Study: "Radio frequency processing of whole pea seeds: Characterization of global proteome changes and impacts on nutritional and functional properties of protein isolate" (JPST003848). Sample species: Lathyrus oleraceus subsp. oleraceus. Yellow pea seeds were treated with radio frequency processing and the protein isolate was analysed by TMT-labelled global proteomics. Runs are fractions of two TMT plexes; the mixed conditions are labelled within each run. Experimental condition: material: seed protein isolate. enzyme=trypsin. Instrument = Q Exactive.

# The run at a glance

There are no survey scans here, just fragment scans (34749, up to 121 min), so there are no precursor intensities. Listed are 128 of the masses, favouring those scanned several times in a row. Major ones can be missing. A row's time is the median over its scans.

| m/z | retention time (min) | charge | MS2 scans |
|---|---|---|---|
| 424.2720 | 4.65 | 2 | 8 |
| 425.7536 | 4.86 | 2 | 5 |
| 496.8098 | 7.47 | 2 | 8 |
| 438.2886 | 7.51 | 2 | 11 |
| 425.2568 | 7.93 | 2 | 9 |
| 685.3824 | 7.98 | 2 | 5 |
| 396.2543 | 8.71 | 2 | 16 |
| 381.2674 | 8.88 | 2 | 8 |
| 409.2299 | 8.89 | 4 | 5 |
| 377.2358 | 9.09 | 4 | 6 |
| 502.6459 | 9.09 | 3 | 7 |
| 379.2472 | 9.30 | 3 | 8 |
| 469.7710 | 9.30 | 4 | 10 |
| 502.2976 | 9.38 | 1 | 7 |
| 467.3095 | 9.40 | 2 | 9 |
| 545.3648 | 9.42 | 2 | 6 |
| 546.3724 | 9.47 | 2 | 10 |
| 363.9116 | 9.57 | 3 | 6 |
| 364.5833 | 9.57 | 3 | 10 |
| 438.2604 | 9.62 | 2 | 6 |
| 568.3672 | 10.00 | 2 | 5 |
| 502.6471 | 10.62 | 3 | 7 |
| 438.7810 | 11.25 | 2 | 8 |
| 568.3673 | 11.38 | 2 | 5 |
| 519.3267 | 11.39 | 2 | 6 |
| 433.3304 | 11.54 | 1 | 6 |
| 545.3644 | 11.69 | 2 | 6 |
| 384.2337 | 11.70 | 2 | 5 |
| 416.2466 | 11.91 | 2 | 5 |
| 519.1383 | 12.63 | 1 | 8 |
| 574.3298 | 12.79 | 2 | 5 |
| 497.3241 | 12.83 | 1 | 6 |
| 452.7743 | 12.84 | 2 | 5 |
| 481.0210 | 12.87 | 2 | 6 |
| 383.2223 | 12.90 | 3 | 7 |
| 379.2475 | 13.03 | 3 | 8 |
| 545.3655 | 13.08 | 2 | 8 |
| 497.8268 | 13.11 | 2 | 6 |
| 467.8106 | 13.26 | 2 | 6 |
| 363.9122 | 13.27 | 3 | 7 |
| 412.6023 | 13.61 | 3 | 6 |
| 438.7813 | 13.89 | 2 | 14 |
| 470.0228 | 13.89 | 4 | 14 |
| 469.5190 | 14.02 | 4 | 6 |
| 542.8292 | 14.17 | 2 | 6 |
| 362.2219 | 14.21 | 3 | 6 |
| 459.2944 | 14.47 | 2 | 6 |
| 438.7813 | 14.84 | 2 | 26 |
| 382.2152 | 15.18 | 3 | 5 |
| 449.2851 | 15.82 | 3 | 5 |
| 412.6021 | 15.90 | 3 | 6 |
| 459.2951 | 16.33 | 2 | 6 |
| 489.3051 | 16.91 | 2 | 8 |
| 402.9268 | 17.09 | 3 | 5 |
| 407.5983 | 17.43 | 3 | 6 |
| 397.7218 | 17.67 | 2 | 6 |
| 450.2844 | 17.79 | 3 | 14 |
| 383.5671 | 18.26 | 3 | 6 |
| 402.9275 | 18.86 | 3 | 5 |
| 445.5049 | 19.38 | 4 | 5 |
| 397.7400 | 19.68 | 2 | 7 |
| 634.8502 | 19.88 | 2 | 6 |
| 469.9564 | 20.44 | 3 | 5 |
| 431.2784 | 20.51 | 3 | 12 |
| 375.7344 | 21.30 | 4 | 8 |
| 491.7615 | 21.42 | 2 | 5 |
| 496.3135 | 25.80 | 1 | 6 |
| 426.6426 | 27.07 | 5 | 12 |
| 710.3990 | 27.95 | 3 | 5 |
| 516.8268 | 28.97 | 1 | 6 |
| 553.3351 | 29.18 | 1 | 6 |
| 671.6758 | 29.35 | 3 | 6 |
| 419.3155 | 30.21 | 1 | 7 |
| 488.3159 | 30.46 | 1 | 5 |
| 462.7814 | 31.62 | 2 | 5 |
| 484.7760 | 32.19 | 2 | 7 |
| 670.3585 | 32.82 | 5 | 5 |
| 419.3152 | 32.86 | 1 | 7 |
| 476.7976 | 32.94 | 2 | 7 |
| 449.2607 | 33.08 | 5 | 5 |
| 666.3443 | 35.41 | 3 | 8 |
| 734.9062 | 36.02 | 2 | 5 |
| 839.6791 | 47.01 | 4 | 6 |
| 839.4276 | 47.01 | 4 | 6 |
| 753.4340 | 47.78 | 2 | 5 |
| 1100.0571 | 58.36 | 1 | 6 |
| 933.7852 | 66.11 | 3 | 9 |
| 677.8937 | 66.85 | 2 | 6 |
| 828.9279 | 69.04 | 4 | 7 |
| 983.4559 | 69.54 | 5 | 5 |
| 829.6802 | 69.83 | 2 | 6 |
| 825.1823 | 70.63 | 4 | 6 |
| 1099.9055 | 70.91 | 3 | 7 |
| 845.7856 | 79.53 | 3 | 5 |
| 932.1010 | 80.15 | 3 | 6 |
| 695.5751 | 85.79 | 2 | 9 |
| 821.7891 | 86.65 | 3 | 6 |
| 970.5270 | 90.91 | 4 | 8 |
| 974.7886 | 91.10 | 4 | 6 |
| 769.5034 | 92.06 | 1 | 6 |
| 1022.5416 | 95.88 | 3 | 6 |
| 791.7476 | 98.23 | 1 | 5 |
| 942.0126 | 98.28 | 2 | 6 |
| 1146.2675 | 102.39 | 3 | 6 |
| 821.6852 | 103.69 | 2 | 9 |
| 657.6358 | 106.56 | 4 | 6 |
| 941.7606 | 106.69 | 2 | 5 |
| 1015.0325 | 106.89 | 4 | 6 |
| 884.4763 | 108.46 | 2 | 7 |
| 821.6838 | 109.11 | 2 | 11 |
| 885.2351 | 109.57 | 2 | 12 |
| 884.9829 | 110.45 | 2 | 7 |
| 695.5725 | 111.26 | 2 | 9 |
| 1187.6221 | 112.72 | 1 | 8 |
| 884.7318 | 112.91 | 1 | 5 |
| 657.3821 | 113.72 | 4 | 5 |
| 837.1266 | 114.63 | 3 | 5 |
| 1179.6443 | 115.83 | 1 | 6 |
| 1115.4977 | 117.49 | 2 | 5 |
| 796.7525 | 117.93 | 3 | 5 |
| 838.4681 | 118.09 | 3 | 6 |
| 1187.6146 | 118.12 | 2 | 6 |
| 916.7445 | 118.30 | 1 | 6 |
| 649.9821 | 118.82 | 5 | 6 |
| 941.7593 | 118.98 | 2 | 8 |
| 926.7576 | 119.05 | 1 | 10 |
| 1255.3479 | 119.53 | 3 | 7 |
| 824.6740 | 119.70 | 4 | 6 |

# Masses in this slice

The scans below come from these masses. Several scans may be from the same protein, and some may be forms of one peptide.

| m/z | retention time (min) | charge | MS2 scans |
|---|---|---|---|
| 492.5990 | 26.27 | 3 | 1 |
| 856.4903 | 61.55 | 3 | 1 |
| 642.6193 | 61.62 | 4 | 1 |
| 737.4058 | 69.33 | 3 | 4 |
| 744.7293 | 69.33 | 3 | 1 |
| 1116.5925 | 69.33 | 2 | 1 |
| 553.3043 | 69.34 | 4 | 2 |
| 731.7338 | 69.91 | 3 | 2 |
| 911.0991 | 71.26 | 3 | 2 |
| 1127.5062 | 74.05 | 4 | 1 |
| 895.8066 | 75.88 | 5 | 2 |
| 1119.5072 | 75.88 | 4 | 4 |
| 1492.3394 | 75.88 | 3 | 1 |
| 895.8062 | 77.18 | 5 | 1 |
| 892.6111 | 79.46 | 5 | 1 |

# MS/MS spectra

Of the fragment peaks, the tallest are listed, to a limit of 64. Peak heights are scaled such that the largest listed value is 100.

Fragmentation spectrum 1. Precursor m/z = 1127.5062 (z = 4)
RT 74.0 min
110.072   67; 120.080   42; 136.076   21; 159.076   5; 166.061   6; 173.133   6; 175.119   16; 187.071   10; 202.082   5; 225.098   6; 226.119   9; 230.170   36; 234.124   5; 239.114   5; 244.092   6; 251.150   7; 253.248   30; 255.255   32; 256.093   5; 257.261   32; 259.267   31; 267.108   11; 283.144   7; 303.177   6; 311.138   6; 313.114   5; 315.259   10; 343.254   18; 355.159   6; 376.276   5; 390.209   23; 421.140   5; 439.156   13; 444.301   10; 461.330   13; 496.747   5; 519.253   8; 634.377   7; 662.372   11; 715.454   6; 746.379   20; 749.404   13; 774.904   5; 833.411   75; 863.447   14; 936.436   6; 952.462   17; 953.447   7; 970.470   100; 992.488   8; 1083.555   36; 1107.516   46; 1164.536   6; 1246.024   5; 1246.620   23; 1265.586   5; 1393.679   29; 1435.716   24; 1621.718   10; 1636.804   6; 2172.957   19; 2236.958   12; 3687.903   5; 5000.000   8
Candidate: [+229.1629]-LTW[+31.9898]SNEDGTGTM[+15.9949]DIHEGDVC[+45.9877]SLGEGSVFYIHSNLESQR
Assignment confidence: very weak
Could also be: [+229.1629]-LTW[+31.9898]SNEDGTGTMDIH[+15.9949]EGDVC[+45.9877]SLGEGSVFYIHSNLESQR (very weak)
From: Cupin type-1 domain-containing protein (KIW84_024656, A0A9D5BCZ9), if the peptide is right
Peak labels under the best match: 110.072 -> Imm-H | 120.080 -> Imm-F | 136.076 -> Imm-Y | 159.076 -> internal GT | 175.119 -> y1 | 187.071 -> internal EG | 202.082 -> internal SN | 225.098 -> internal HS | 230.170 -> cleaved tag | 239.114 -> internal HE-CO | 244.092 -> internal NE | 251.150 -> internal IH | 267.108 -> internal HE | 283.144 -> internal FY-CO | 303.177 -> y2 | 311.138 -> internal FY | 315.259 -> a1 | 343.254 -> b1 | 390.209 -> y3 | 421.140 -> internal GTM[+15.9949]D | 439.156 -> internal HEGD | 444.301 -> b2 | 519.253 -> y4 | 634.377 -> a3 | 662.372 -> b3 | 746.379 -> y6 | 749.404 -> b4 | 833.411 -> y7 | 863.447 -> b5 | 952.462 -> y8-H2O | 953.447 -> y8-NH3 | 970.470 -> y8 | 992.488 -> b6 | 1083.555 -> y9 | 1107.516 -> b7 | 1164.536 -> b8 | 1246.620 -> y10 | 1265.586 -> b9 | 1393.679 -> y11 | 1621.718 -> y29++ | 1636.804 -> y14 | 2172.957 -> b18-CH4SO | 2236.958 -> b18

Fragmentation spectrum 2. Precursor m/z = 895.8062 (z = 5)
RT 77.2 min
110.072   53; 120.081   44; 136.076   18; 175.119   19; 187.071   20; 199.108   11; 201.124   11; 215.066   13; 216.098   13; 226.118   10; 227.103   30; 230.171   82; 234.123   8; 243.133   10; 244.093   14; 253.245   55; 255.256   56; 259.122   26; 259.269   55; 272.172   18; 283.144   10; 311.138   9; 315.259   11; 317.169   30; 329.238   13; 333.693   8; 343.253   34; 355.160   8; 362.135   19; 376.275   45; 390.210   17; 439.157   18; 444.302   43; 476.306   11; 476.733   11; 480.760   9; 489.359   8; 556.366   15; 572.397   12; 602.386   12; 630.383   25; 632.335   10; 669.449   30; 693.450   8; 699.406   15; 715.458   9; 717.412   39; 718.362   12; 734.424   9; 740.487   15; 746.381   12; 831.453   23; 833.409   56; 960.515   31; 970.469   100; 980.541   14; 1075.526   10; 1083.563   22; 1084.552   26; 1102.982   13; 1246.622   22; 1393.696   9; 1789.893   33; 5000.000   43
Candidate: [+229.1629]-LTWSNEDGTGTM[+15.9949]DIHEGDVC[+45.9877]SLGEGSVFYIHSNLESQR
Assignment confidence: strong
Could also be: nothing close
From: Cupin type-1 domain-containing protein (KIW84_024656, A0A9D5BCZ9)
Peak labels: 110.072 -> Imm-H | 120.081 -> Imm-F | 136.076 -> Imm-Y | 175.119 -> y1 | 187.071 -> internal EG | 201.124 -> internal SL | 216.098 -> internal SQ | 230.171 -> cleaved tag | 243.133 -> internal LE | 244.093 -> internal NE | 283.144 -> internal FY-CO | 311.138 -> internal FY | 315.259 -> a1 | 343.253 -> b1 | 390.210 -> y3 | 439.157 -> internal HEGD | 444.302 -> b2 | 476.733 -> y8-H2O++ | 602.386 -> a3 | 630.383 -> b3 | 632.335 -> y5 | 699.406 -> b4-H2O | 717.412 -> b4 | 746.381 -> y6 | 831.453 -> b5 | 833.409 -> y7 | 970.469 -> y8 | 1075.526 -> b7 | 1083.563 -> y9 | 1102.982 -> b18++ | 1246.622 -> y10 | 1393.696 -> y11

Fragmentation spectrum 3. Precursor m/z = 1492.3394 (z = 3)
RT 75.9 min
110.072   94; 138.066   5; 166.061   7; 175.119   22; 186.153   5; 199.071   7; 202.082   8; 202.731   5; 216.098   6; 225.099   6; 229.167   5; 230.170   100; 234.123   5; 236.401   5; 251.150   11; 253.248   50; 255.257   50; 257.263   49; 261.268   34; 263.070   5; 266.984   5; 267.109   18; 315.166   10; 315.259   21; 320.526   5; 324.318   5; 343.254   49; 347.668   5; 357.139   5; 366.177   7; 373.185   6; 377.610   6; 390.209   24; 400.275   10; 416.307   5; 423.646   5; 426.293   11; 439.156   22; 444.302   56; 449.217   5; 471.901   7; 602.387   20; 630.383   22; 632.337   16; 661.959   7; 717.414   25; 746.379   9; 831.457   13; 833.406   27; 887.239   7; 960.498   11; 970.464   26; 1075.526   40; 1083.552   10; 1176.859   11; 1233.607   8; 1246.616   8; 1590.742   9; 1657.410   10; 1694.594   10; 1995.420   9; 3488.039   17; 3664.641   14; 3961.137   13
Same neutral mass as scan 2, in a different charge state. The peaks in common include scan 2's y1, y3, y5, y6, y7, y8, y9 and y10.
Candidate: [+229.1629]-LTWSNEDGTGTM[+15.9949]DIHEGDVC[+45.9877]SLGEGSVFYIHSNLESQR
Assignment confidence: strong
Could also be: nothing close
From: Cupin type-1 domain-containing protein (KIW84_024656, A0A9D5BCZ9)
Peak labels: 110.072 -> Imm-H | 175.119 -> y1 | 202.082 -> internal SN | 216.098 -> internal SQ | 225.099 -> internal HS | 230.170 -> cleaved tag | 251.150 -> internal IH | 263.070 -> internal M[+15.9949]D | 267.109 -> internal HE | 315.166 -> internal SNL | 315.259 -> a1 | 343.254 -> b1 | 366.177 -> internal DIH | 373.185 -> y3-NH3 | 390.209 -> y3 | 416.307 -> a2 | 426.293 -> b2-H2O | 439.156 -> internal HEGD | 444.302 -> b2 | 602.387 -> a3 | 630.383 -> b3 | 632.337 -> y5 | 717.414 -> b4 | 746.379 -> y6 | 831.457 -> b5 | 833.406 -> y7 | 960.498 -> b6 | 970.464 -> y8 | 1075.526 -> b7 | 1083.552 -> y9 | 1246.616 -> y10

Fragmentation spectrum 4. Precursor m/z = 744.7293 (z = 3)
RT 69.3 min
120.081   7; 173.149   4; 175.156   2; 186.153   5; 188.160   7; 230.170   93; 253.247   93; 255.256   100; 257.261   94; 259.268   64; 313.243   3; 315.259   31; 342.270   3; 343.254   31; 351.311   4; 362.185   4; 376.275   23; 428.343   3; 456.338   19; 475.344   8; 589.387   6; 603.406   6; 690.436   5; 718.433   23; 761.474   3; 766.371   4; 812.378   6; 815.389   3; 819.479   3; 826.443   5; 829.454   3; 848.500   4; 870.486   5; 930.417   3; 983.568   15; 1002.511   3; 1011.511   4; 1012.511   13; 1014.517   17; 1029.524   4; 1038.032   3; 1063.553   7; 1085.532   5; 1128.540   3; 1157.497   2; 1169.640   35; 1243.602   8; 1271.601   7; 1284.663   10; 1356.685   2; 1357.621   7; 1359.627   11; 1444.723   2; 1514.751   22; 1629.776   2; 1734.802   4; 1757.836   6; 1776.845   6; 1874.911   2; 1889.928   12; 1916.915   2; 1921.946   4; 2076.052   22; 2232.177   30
Candidate: [TMT6plex]-ILFDTEDGEISATNVK[TMT6plex] plus a sodium ion in place of a proton (+21.982 Da), site not determined
Assignment confidence: strong
Could also be: nothing close
From: Cupin type-1 domain-containing protein (KIW84_024656, A0A9D5BCZ9)
Peak labels: 120.081 -> Imm-F | 230.170 -> cleaved tag | 315.259 -> a1 | 343.254 -> b1 | 376.275 -> y1 | 428.343 -> a2 | 456.338 -> b2 | 475.344 -> y2 | 589.387 -> y3 | 603.406 -> b3 | 690.436 -> y4 | 718.433 -> b4 | 761.474 -> y5 | 815.389 -> y13++ | 819.479 -> b5 | 848.500 -> y6 | 1085.532 -> b7 | 1243.602 -> a9 | 1271.601 -> b9 | 1284.663 -> y10 | 1514.751 -> y12 | 1629.776 -> y13 | 1757.836 -> b14 | 1776.845 -> y14 | 1889.928 -> y15 | 2232.177 -> p

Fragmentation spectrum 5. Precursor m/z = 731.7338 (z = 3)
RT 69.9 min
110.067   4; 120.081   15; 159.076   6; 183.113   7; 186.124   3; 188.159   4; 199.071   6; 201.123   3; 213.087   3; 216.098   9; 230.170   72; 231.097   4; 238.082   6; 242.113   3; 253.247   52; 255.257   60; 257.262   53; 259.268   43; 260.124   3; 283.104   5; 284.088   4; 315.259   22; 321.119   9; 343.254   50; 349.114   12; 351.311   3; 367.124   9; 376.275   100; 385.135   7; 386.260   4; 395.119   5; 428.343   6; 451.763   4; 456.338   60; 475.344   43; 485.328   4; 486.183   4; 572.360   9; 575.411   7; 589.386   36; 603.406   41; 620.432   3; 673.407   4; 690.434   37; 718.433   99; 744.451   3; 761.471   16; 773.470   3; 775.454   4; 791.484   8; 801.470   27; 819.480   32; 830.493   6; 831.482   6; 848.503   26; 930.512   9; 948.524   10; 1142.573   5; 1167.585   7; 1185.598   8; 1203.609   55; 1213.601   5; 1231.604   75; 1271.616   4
Candidate: no peptide assigned

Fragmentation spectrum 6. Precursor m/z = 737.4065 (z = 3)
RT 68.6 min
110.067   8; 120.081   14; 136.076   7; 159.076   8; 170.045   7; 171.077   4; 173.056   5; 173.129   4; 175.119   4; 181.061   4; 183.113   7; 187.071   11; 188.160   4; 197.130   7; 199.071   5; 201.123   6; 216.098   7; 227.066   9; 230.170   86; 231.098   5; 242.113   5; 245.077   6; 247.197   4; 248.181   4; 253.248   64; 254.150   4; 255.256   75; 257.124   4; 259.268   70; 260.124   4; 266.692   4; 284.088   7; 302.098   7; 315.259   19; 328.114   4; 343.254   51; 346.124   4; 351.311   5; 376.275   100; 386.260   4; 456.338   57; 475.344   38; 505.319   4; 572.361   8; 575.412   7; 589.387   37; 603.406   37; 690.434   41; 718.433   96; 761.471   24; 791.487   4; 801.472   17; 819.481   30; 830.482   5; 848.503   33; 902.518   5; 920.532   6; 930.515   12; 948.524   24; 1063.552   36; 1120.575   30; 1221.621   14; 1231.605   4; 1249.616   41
Against scan 4, this peptide measures about 21.97 Da lighter. The peaks in common include scan 4's b4, b5, y1, y2, y3, y4, y5 and y6. Shifted by that mass: that scan's b7 to 1063.552, b9 to 1249.616.
Candidate: [TMT6plex]-ILFDTEDGEISATNVK[TMT6plex]
Assignment confidence: very strong
Could also be: nothing close
From: Cupin type-1 domain-containing protein (KIW84_024656, A0A9D5BCZ9)
Peak labels: 120.081 -> Imm-F | 159.076 -> internal SA | 173.056 -> internal DG | 173.129 -> internal IS-CO | 183.113 -> internal IS-H2O | 187.071 -> internal GE | 201.123 -> internal IS | 216.098 -> internal TN | 227.066 -> internal ED-H2O | 230.170 -> cleaved tag | 231.098 -> internal TE | 242.113 -> internal SAT-H2O | 245.077 -> internal ED | 260.124 -> internal SAT | 284.088 -> internal EDG-H2O | 302.098 -> internal EDG | 315.259 -> a1 | 328.114 -> internal DTE-H2O | 343.254 -> b1 | 346.124 -> internal DTE | 376.275 -> y1 | 456.338 -> b2 | 475.344 -> y2 | 572.361 -> y3-NH3 | 575.412 -> a3 | 589.387 -> y3 | 603.406 -> b3 | 690.434 -> y4 | 718.433 -> b4 | 761.471 -> y5 | 791.487 -> a5 | 801.472 -> b5-H2O | 819.481 -> b5 | 848.503 -> y6 | 920.532 -> a6 | 930.515 -> b6-H2O | 948.524 -> b6 | 1063.552 -> b7 | 1120.575 -> b8 | 1221.621 -> a9 | 1231.605 -> b9-H2O | 1249.616 -> b9

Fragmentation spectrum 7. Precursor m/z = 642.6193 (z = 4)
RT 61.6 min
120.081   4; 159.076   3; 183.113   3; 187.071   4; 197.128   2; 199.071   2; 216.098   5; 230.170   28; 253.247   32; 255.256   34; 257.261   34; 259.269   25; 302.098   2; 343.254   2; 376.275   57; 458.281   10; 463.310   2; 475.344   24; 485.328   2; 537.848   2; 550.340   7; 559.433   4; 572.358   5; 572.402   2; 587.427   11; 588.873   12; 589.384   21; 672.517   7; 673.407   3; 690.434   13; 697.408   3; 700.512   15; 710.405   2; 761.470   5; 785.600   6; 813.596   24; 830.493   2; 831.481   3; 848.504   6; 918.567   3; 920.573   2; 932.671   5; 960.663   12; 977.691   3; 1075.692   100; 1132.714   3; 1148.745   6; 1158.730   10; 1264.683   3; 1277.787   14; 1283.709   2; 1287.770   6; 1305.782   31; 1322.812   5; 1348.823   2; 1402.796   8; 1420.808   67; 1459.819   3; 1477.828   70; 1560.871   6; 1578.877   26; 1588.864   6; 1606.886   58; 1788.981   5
Against scan 6, this peptide measures about 357.25 Da heavier. Recurring here: scan 6's y1, y2, y3, y4, y5 and y6. Shifted by that mass: that scan's b1 to 700.512 (b2 here), b2 to 813.596 (b3 here), b3 to 960.663 (b4 here), b4 to 1075.692 (b5 here), b6 to 1305.782 (b7 here).
Candidate: [TMT6plex]-K[TMT6plex]ILFDTEDGEISATNVK[TMT6plex]
Assignment confidence: very strong
Could also be: nothing close
From: Cupin type-1 domain-containing protein (KIW84_024656, A0A9D5BCZ9)
Peak labels: 120.081 -> Imm-F | 159.076 -> internal SA | 187.071 -> internal GE | 216.098 -> internal TN | 230.170 -> cleaved tag | 302.098 -> internal EDG | 376.275 -> y1 | 475.344 -> y2 | 559.433 -> a1 | 572.358 -> y3-NH3 | 587.427 -> b1 | 588.873 -> b6++ | 589.384 -> y3 | 672.517 -> a2 | 673.407 -> y4-NH3 | 690.434 -> y4 | 700.512 -> b2 | 761.470 -> y5 | 785.600 -> a3 | 813.596 -> b3 | 830.493 -> y6-H2O | 831.481 -> y6-NH3 | 848.504 -> y6 | 932.671 -> a4 | 960.663 -> b4 | 1075.692 -> b5 | 1158.730 -> b6-H2O | 1277.787 -> a7 | 1287.770 -> b7-H2O | 1305.782 -> b7 | 1402.796 -> b8-H2O | 1420.808 -> b8 | 1459.819 -> b9-H2O | 1477.828 -> b9 | 1578.877 -> a10 | 1588.864 -> b10-H2O | 1606.886 -> b10 | 1788.981 -> b12-H2O

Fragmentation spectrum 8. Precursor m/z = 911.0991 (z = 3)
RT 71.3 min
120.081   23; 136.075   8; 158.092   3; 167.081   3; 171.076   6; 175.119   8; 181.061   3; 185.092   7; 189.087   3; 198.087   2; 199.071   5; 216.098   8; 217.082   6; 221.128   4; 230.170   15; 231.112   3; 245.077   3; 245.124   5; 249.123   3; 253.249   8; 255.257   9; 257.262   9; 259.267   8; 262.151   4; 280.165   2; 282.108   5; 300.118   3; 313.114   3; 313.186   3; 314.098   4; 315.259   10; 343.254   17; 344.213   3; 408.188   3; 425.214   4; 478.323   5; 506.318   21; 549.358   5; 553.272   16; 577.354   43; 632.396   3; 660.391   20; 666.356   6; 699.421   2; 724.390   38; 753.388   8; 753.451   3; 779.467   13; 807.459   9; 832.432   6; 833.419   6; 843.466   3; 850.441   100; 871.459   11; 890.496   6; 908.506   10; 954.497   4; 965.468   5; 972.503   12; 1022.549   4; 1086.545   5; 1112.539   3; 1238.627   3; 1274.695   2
Candidate: [TMT6plex]-IYAM[Oxidation]FTNTDESTFDPSIGAYSR
Assignment confidence: very strong
Could also be: nothing close
From: Cupin type-1 domain-containing protein (KIW84_024656, A0A9D5BCZ9)
Peak labels: 120.081 -> Imm-F | 136.075 -> Imm-Y | 158.092 -> y1-NH3 | 167.081 -> internal PS-H2O | 171.076 -> internal ST-H2O | 175.119 -> y1 | 185.092 -> internal PS | 189.087 -> internal ST | 198.087 -> internal TN-H2O | 199.071 -> internal TD-H2O | 216.098 -> internal TN | 217.082 -> internal TD | 221.128 -> internal FT-CO | 230.170 -> cleaved tag | 231.112 -> internal FT-H2O | 245.077 -> internal DE | 245.124 -> y2-NH3 | 249.123 -> internal FT | 262.151 -> y2 | 282.108 -> internal DPS-H2O | 300.118 -> internal DPS | 315.259 -> a1 | 343.254 -> b1 | 408.188 -> y3-NH3 | 425.214 -> y3 | 478.323 -> a2 | 506.318 -> b2 | 549.358 -> a3 | 553.272 -> y5 | 577.354 -> b3 | 660.391 -> b4-CH4SO | 666.356 -> y6 | 724.390 -> b4 | 753.388 -> y7 | 807.459 -> b5-CH4SO | 832.432 -> y8-H2O | 833.419 -> y8-NH3 | 843.466 -> a5 | 850.441 -> y8 | 871.459 -> b5 | 908.506 -> b6-CH4SO | 954.497 -> b6-H2O | 965.468 -> y9 | 972.503 -> b6 | 1022.549 -> b7-CH4SO | 1086.545 -> b7 | 1112.539 -> y10 | 1238.627 -> b9-CH4SO

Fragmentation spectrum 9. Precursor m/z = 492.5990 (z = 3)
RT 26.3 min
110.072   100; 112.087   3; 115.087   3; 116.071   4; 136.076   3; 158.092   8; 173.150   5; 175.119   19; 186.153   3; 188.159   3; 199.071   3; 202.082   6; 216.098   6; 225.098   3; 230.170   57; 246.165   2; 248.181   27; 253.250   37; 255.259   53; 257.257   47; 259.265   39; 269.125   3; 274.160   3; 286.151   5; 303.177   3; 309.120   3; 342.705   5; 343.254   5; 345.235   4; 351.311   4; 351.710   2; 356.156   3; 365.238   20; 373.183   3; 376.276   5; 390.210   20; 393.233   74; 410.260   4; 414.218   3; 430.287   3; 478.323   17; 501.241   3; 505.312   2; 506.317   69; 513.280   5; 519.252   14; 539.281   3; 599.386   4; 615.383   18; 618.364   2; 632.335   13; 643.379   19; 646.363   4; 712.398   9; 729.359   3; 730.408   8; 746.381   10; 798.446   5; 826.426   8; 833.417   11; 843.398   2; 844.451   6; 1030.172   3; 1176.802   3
Relative to scan 2, this peptide measures about 2999.22 Da lighter. The peaks in common include scan 2's y1, y3, y5, y6 and y7.
Candidate: [TMT6plex]-YIHSNLESQR
Assignment confidence: very strong
Could also be: nothing close
From: Cupin type-1 domain-containing protein (KIW84_024656, A0A9D5BCZ9)
Peak labels: 110.072 -> Imm-H | 112.087 -> Imm-R-NH3 | 136.076 -> Imm-Y | 158.092 -> y1-NH3 | 175.119 -> y1 | 202.082 -> internal SN | 216.098 -> internal SQ | 225.098 -> internal HS | 230.170 -> cleaved tag | 286.151 -> y2-NH3 | 303.177 -> y2 | 365.238 -> a1 | 373.183 -> y3-NH3 | 390.210 -> y3 | 393.233 -> b1 | 414.218 -> b5-NH3++ | 478.323 -> a2 | 501.241 -> y4-H2O | 506.317 -> b2 | 519.252 -> y4 | 615.383 -> a3 | 632.335 -> y5 | 643.379 -> b3 | 712.398 -> b4-H2O | 729.359 -> y6-NH3 | 730.408 -> b4 | 746.381 -> y6 | 833.417 -> y7 | 844.451 -> b5

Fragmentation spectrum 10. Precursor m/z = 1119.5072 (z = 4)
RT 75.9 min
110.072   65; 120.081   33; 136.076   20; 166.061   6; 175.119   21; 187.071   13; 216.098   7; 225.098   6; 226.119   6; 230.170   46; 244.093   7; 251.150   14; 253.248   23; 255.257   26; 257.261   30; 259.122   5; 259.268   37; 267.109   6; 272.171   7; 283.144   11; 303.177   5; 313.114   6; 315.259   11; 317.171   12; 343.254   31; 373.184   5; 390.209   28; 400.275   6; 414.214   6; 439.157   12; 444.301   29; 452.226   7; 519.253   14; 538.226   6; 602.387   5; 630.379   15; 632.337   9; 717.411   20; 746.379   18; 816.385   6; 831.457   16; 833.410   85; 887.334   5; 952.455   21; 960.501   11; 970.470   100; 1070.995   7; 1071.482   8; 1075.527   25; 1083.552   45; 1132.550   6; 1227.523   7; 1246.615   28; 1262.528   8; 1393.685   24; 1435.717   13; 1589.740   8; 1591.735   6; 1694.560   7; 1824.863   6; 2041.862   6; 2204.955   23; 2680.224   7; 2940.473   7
The same neutral mass as scan 3, at another charge and at about the same time. Recurring here: scan 3's y1, y3, y5, y6, y7, y8, y9 and y10.
Candidate: [+229.1629]-LTWSNEDGTGTM[+15.9949]DIHEGDVC[+45.9877]SLGEGSVFYIHSNLESQR
Assignment confidence: strong
Could also be: nothing close
From: Cupin type-1 domain-containing protein (KIW84_024656, A0A9D5BCZ9)
Peak labels: 110.072 -> Imm-H | 120.081 -> Imm-F | 136.076 -> Imm-Y | 175.119 -> y1 | 187.071 -> internal EG | 216.098 -> internal SQ | 225.098 -> internal HS | 230.170 -> cleaved tag | 244.093 -> internal NE | 251.150 -> internal IH | 267.109 -> internal HE | 303.177 -> y2 | 315.259 -> a1 | 343.254 -> b1 | 373.184 -> y3-NH3 | 390.209 -> y3 | 414.214 -> internal YIH | 439.157 -> internal HEGD | 444.301 -> b2 | 452.226 -> internal IHSN | 519.253 -> y4 | 602.387 -> a3 | 630.379 -> b3 | 632.337 -> y5 | 717.411 -> b4 | 746.379 -> y6 | 816.385 -> y7-NH3 | 831.457 -> b5 | 833.410 -> y7 | 960.501 -> b6 | 970.470 -> y8 | 1075.527 -> b7 | 1083.552 -> y9 | 1132.550 -> b8 | 1246.615 -> y10 | 1393.685 -> y11 | 2204.955 -> b18

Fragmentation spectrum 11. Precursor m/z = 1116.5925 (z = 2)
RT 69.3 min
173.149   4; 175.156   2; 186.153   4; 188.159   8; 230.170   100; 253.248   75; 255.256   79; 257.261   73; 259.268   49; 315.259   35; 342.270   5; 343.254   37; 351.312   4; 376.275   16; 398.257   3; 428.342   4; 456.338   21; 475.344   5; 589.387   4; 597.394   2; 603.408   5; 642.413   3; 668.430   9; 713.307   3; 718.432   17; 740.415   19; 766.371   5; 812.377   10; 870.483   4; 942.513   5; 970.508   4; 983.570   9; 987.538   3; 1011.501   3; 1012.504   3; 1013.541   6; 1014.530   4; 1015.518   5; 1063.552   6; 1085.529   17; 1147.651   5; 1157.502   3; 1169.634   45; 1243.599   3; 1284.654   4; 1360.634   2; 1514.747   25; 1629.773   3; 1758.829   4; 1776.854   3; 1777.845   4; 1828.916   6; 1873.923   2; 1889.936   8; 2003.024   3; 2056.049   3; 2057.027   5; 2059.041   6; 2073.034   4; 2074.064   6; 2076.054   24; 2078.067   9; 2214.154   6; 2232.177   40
Candidate: no peptide assigned

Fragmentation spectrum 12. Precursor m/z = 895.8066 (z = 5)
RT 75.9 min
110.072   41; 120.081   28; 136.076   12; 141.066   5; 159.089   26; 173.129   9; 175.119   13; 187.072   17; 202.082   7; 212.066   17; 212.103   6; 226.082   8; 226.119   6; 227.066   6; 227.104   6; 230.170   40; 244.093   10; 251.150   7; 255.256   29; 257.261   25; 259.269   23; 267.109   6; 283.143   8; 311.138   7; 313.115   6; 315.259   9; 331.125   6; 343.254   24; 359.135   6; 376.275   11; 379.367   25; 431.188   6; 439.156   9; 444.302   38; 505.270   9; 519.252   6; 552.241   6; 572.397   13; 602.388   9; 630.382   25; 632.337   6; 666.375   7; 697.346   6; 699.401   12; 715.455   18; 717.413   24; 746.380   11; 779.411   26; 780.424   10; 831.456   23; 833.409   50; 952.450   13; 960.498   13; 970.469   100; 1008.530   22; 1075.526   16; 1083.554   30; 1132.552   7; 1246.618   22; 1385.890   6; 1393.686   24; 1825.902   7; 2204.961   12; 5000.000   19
The same neutral mass as scan 3, at another charge and at about the same time. Shared peaks include scan 3's b7, y1, y5, y6, y7, y8, y9 and y10.
Candidate: [+229.1629]-LTWSNEDGTGTM[+15.9949]DIHEGDVC[+45.9877]SLGEGSVFYIHSNLESQR
Assignment confidence: strong
Could also be: nothing close
From: Cupin type-1 domain-containing protein (KIW84_024656, A0A9D5BCZ9)
Peak labels: 110.072 -> Imm-H | 120.081 -> Imm-F | 136.076 -> Imm-Y | 159.089 -> Imm-W | 175.119 -> y1 | 187.072 -> internal EG | 202.082 -> internal SN | 226.082 -> internal NE-H2O | 230.170 -> cleaved tag | 244.093 -> internal NE | 251.150 -> internal IH | 267.109 -> internal HE | 283.143 -> internal FY-CO | 311.138 -> internal FY | 313.115 -> internal SNE-H2O | 315.259 -> a1 | 331.125 -> internal SNE | 343.254 -> b1 | 439.156 -> internal HEGD | 444.302 -> b2 | 519.252 -> y4 | 602.388 -> a3 | 630.382 -> b3 | 632.337 -> y5 | 697.346 -> y11++ | 699.401 -> b4-H2O | 717.413 -> b4 | 746.380 -> y6 | 831.456 -> b5 | 833.409 -> y7 | 960.498 -> b6 | 970.469 -> y8 | 1075.526 -> b7 | 1083.554 -> y9 | 1132.552 -> b8 | 1246.618 -> y10 | 1393.686 -> y11 | 2204.961 -> b18

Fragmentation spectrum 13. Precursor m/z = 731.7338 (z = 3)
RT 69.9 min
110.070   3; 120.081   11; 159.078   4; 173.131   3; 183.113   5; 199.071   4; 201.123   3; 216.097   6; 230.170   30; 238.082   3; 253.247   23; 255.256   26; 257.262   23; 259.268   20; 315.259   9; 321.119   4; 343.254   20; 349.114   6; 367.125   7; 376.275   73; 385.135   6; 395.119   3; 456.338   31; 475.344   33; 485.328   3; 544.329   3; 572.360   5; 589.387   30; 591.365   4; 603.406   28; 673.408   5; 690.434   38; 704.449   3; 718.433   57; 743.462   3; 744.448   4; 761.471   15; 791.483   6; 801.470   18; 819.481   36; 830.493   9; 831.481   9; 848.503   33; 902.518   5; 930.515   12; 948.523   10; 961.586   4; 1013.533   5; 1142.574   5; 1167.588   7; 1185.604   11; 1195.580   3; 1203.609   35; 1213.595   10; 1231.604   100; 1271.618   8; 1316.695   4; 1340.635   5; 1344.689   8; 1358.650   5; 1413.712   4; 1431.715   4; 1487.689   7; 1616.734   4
Candidate: no peptide assigned

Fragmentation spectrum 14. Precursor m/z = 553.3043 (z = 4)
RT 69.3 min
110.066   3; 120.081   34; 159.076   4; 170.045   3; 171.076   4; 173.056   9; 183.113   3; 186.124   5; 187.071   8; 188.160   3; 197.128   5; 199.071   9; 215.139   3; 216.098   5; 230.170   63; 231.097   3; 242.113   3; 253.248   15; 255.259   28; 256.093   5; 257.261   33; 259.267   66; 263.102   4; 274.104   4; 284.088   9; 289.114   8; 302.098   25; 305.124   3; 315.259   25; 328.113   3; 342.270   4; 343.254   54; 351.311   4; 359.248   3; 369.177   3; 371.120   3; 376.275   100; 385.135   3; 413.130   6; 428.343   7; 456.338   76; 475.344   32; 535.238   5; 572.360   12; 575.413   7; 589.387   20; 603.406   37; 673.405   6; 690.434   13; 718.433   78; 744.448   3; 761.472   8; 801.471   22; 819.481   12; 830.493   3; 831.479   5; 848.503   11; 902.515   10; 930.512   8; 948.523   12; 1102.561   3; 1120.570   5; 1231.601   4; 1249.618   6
The same neutral mass as scan 6, in a different charge state. Recurring here: scan 6's b8, b9, y1, y2, y3, y4, y5 and y6.
Candidate: [TMT6plex]-ILFDTEDGEISATNVK[TMT6plex]
Assignment confidence: very strong
Could also be: nothing close
From: Cupin type-1 domain-containing protein (KIW84_024656, A0A9D5BCZ9)
Peak labels: 120.081 -> Imm-F | 159.076 -> internal SA | 173.056 -> internal DG | 187.071 -> internal GE | 216.098 -> internal TN | 230.170 -> cleaved tag | 231.097 -> internal TE | 263.102 -> internal FD | 284.088 -> internal EDG-H2O | 302.098 -> internal EDG | 315.259 -> a1 | 343.254 -> b1 | 359.248 -> y1-NH3 | 376.275 -> y1 | 428.343 -> a2 | 456.338 -> b2 | 475.344 -> y2 | 572.360 -> y3-NH3 | 575.413 -> a3 | 589.387 -> y3 | 603.406 -> b3 | 673.405 -> y4-NH3 | 690.434 -> y4 | 718.433 -> b4 | 744.448 -> y5-NH3 | 761.472 -> y5 | 801.471 -> b5-H2O | 819.481 -> b5 | 830.493 -> y6-H2O | 831.479 -> y6-NH3 | 848.503 -> y6 | 930.512 -> b6-H2O | 948.523 -> b6 | 1102.561 -> b8-H2O | 1120.570 -> b8 | 1231.601 -> b9-H2O | 1249.618 -> b9

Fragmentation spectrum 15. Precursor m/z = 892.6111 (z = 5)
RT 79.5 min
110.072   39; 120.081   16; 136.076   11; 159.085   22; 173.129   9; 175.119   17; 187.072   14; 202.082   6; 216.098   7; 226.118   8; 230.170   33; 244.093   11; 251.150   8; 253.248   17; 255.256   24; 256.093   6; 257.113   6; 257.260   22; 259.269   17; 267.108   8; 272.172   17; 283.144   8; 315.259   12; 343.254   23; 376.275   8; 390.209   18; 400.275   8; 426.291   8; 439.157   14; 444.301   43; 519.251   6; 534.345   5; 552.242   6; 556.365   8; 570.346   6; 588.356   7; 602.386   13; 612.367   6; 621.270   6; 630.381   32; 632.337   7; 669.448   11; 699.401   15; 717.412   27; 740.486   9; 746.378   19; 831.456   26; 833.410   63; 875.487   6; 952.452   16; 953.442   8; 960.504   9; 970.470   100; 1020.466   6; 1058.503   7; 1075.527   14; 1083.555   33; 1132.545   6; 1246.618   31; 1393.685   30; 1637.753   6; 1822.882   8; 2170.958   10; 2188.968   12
Against scan 2, the neutral mass is about 15.98 Da lighter. Shared peaks include scan 2's y3, y5, y6, y7, y8, y9, y10 and y11.
Candidate: [+229.1629]-LTWSNEDGTGTMDIHEGDVC[+45.9877]SLGEGSVFYIHSNLESQR
Assignment confidence: strong
Could also be: nothing close
From: Cupin type-1 domain-containing protein (KIW84_024656, A0A9D5BCZ9)
Peak labels: 110.072 -> Imm-H | 120.081 -> Imm-F | 136.076 -> Imm-Y | 175.119 -> y1 | 187.072 -> internal EG | 202.082 -> internal SN | 216.098 -> internal SQ | 230.170 -> cleaved tag | 244.093 -> internal NE | 251.150 -> internal IH | 267.108 -> internal HE | 315.259 -> a1 | 343.254 -> b1 | 390.209 -> y3 | 426.291 -> b2-H2O | 439.157 -> internal HEGD | 444.301 -> b2 | 519.251 -> y4 | 602.386 -> a3 | 612.367 -> b3-H2O | 630.381 -> b3 | 632.337 -> y5 | 699.401 -> b4-H2O | 717.412 -> b4 | 746.378 -> y6 | 831.456 -> b5 | 833.410 -> y7 | 952.452 -> y8-H2O | 953.442 -> y8-NH3 | 960.504 -> b6 | 970.470 -> y8 | 1058.503 -> b7-NH3 | 1075.527 -> b7 | 1083.555 -> y9 | 1132.545 -> b8 | 1246.618 -> y10 | 1393.685 -> y11 | 1822.882 -> y16 | 2170.958 -> b18-H2O | 2188.968 -> b18

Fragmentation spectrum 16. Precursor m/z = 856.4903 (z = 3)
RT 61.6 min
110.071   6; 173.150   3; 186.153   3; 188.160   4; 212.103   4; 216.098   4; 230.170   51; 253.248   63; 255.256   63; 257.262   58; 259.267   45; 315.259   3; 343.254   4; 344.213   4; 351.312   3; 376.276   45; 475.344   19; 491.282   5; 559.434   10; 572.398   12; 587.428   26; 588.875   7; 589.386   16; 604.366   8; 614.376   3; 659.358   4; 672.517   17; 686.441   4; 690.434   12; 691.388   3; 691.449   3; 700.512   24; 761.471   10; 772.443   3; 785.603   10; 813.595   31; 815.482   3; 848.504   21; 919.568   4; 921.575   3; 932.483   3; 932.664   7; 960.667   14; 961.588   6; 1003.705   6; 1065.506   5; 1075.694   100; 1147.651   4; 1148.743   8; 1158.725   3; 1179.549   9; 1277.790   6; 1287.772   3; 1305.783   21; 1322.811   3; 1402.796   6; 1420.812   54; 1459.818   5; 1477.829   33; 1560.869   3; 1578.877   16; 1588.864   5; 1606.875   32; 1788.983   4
Same neutral mass as scan 7, in a different charge state and at about the same time. Shared peaks include scan 7's b9, b10, y1, y2, y3, y4, y5 and y6.
Candidate: [TMT6plex]-K[TMT6plex]ILFDTEDGEISATNVK[TMT6plex]
Assignment confidence: very strong
Could also be: nothing close
From: Cupin type-1 domain-containing protein (KIW84_024656, A0A9D5BCZ9)
Peak labels: 216.098 -> internal TN | 230.170 -> cleaved tag | 376.276 -> y1 | 475.344 -> y2 | 559.434 -> a1 | 587.428 -> b1 | 588.875 -> b6++ | 589.386 -> y3 | 672.517 -> a2 | 690.434 -> y4 | 700.512 -> b2 | 761.471 -> y5 | 785.603 -> a3 | 813.595 -> b3 | 848.504 -> y6 | 932.664 -> a4 | 960.667 -> b4 | 961.588 -> y7 | 1075.694 -> b5 | 1147.651 -> y9 | 1158.725 -> b6-H2O | 1277.790 -> a7 | 1287.772 -> b7-H2O | 1305.783 -> b7 | 1402.796 -> b8-H2O | 1420.812 -> b8 | 1459.818 -> b9-H2O | 1477.829 -> b9 | 1578.877 -> a10 | 1588.864 -> b10-H2O | 1606.875 -> b10 | 1788.983 -> b12-H2O

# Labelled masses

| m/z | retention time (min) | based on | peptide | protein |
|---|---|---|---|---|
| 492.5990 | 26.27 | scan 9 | [TMT6plex]-YIHSNLESQR | Cupin type-1 domain-containing protein (A0A9D5BCZ9) |
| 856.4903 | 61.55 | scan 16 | [TMT6plex]-K[TMT6plex]ILFDTEDGEISATNVK[TMT6plex] | Cupin type-1 domain-containing protein (A0A9D5BCZ9) |
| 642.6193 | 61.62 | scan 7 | [TMT6plex]-K[TMT6plex]ILFDTEDGEISATNVK[TMT6plex] | Cupin type-1 domain-containing protein (A0A9D5BCZ9) |
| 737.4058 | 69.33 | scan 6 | [TMT6plex]-ILFDTEDGEISATNVK[TMT6plex] | Cupin type-1 domain-containing protein (A0A9D5BCZ9) |
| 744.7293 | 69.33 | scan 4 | [TMT6plex]-ILFDTEDGEISATNVK[TMT6plex] + a sodium ion in place of a proton (+21.982 Da) (site open) | Cupin type-1 domain-containing protein (A0A9D5BCZ9) |
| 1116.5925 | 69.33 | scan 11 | unknown | - |
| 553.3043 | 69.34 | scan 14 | [TMT6plex]-ILFDTEDGEISATNVK[TMT6plex] | Cupin type-1 domain-containing protein (A0A9D5BCZ9) |
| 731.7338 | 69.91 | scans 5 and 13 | unknown | - |
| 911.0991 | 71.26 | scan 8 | [TMT6plex]-IYAM[Oxidation]FTNTDESTFDPSIGAYSR | Cupin type-1 domain-containing protein (A0A9D5BCZ9) |
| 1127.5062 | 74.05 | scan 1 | [+229.1629]-LTW[+31.9898]SNEDGTGTM[+15.9949]DIHEGDVC[+45.9877]SLGEGSVFYIHSNLESQR (only a guess) | Cupin type-1 domain-containing protein (A0A9D5BCZ9), if the peptide is right |
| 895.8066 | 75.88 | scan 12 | [+229.1629]-LTWSNEDGTGTM[+15.9949]DIHEGDVC[+45.9877]SLGEGSVFYIHSNLESQR | Cupin type-1 domain-containing protein (A0A9D5BCZ9) |
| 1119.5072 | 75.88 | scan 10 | [+229.1629]-LTWSNEDGTGTM[+15.9949]DIHEGDVC[+45.9877]SLGEGSVFYIHSNLESQR | Cupin type-1 domain-containing protein (A0A9D5BCZ9) |
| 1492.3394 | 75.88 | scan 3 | [+229.1629]-LTWSNEDGTGTM[+15.9949]DIHEGDVC[+45.9877]SLGEGSVFYIHSNLESQR | Cupin type-1 domain-containing protein (A0A9D5BCZ9) |
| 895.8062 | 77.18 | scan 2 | [+229.1629]-LTWSNEDGTGTM[+15.9949]DIHEGDVC[+45.9877]SLGEGSVFYIHSNLESQR | Cupin type-1 domain-containing protein (A0A9D5BCZ9) |
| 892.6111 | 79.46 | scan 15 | [+229.1629]-LTWSNEDGTGTMDIHEGDVC[+45.9877]SLGEGSVFYIHSNLESQR | Cupin type-1 domain-containing protein (A0A9D5BCZ9) |

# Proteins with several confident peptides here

- Scans 2, 3, 4, 6, 7, 8, 9, 10, 12, 14, 15 and 16: 5 peptides of Cupin type-1 domain-containing protein (KIW84_024656, A0A9D5BCZ9). These scans cover residues 53-69, 110-147 and 152-173 of its 822 residues. Scan 1 may belong here too.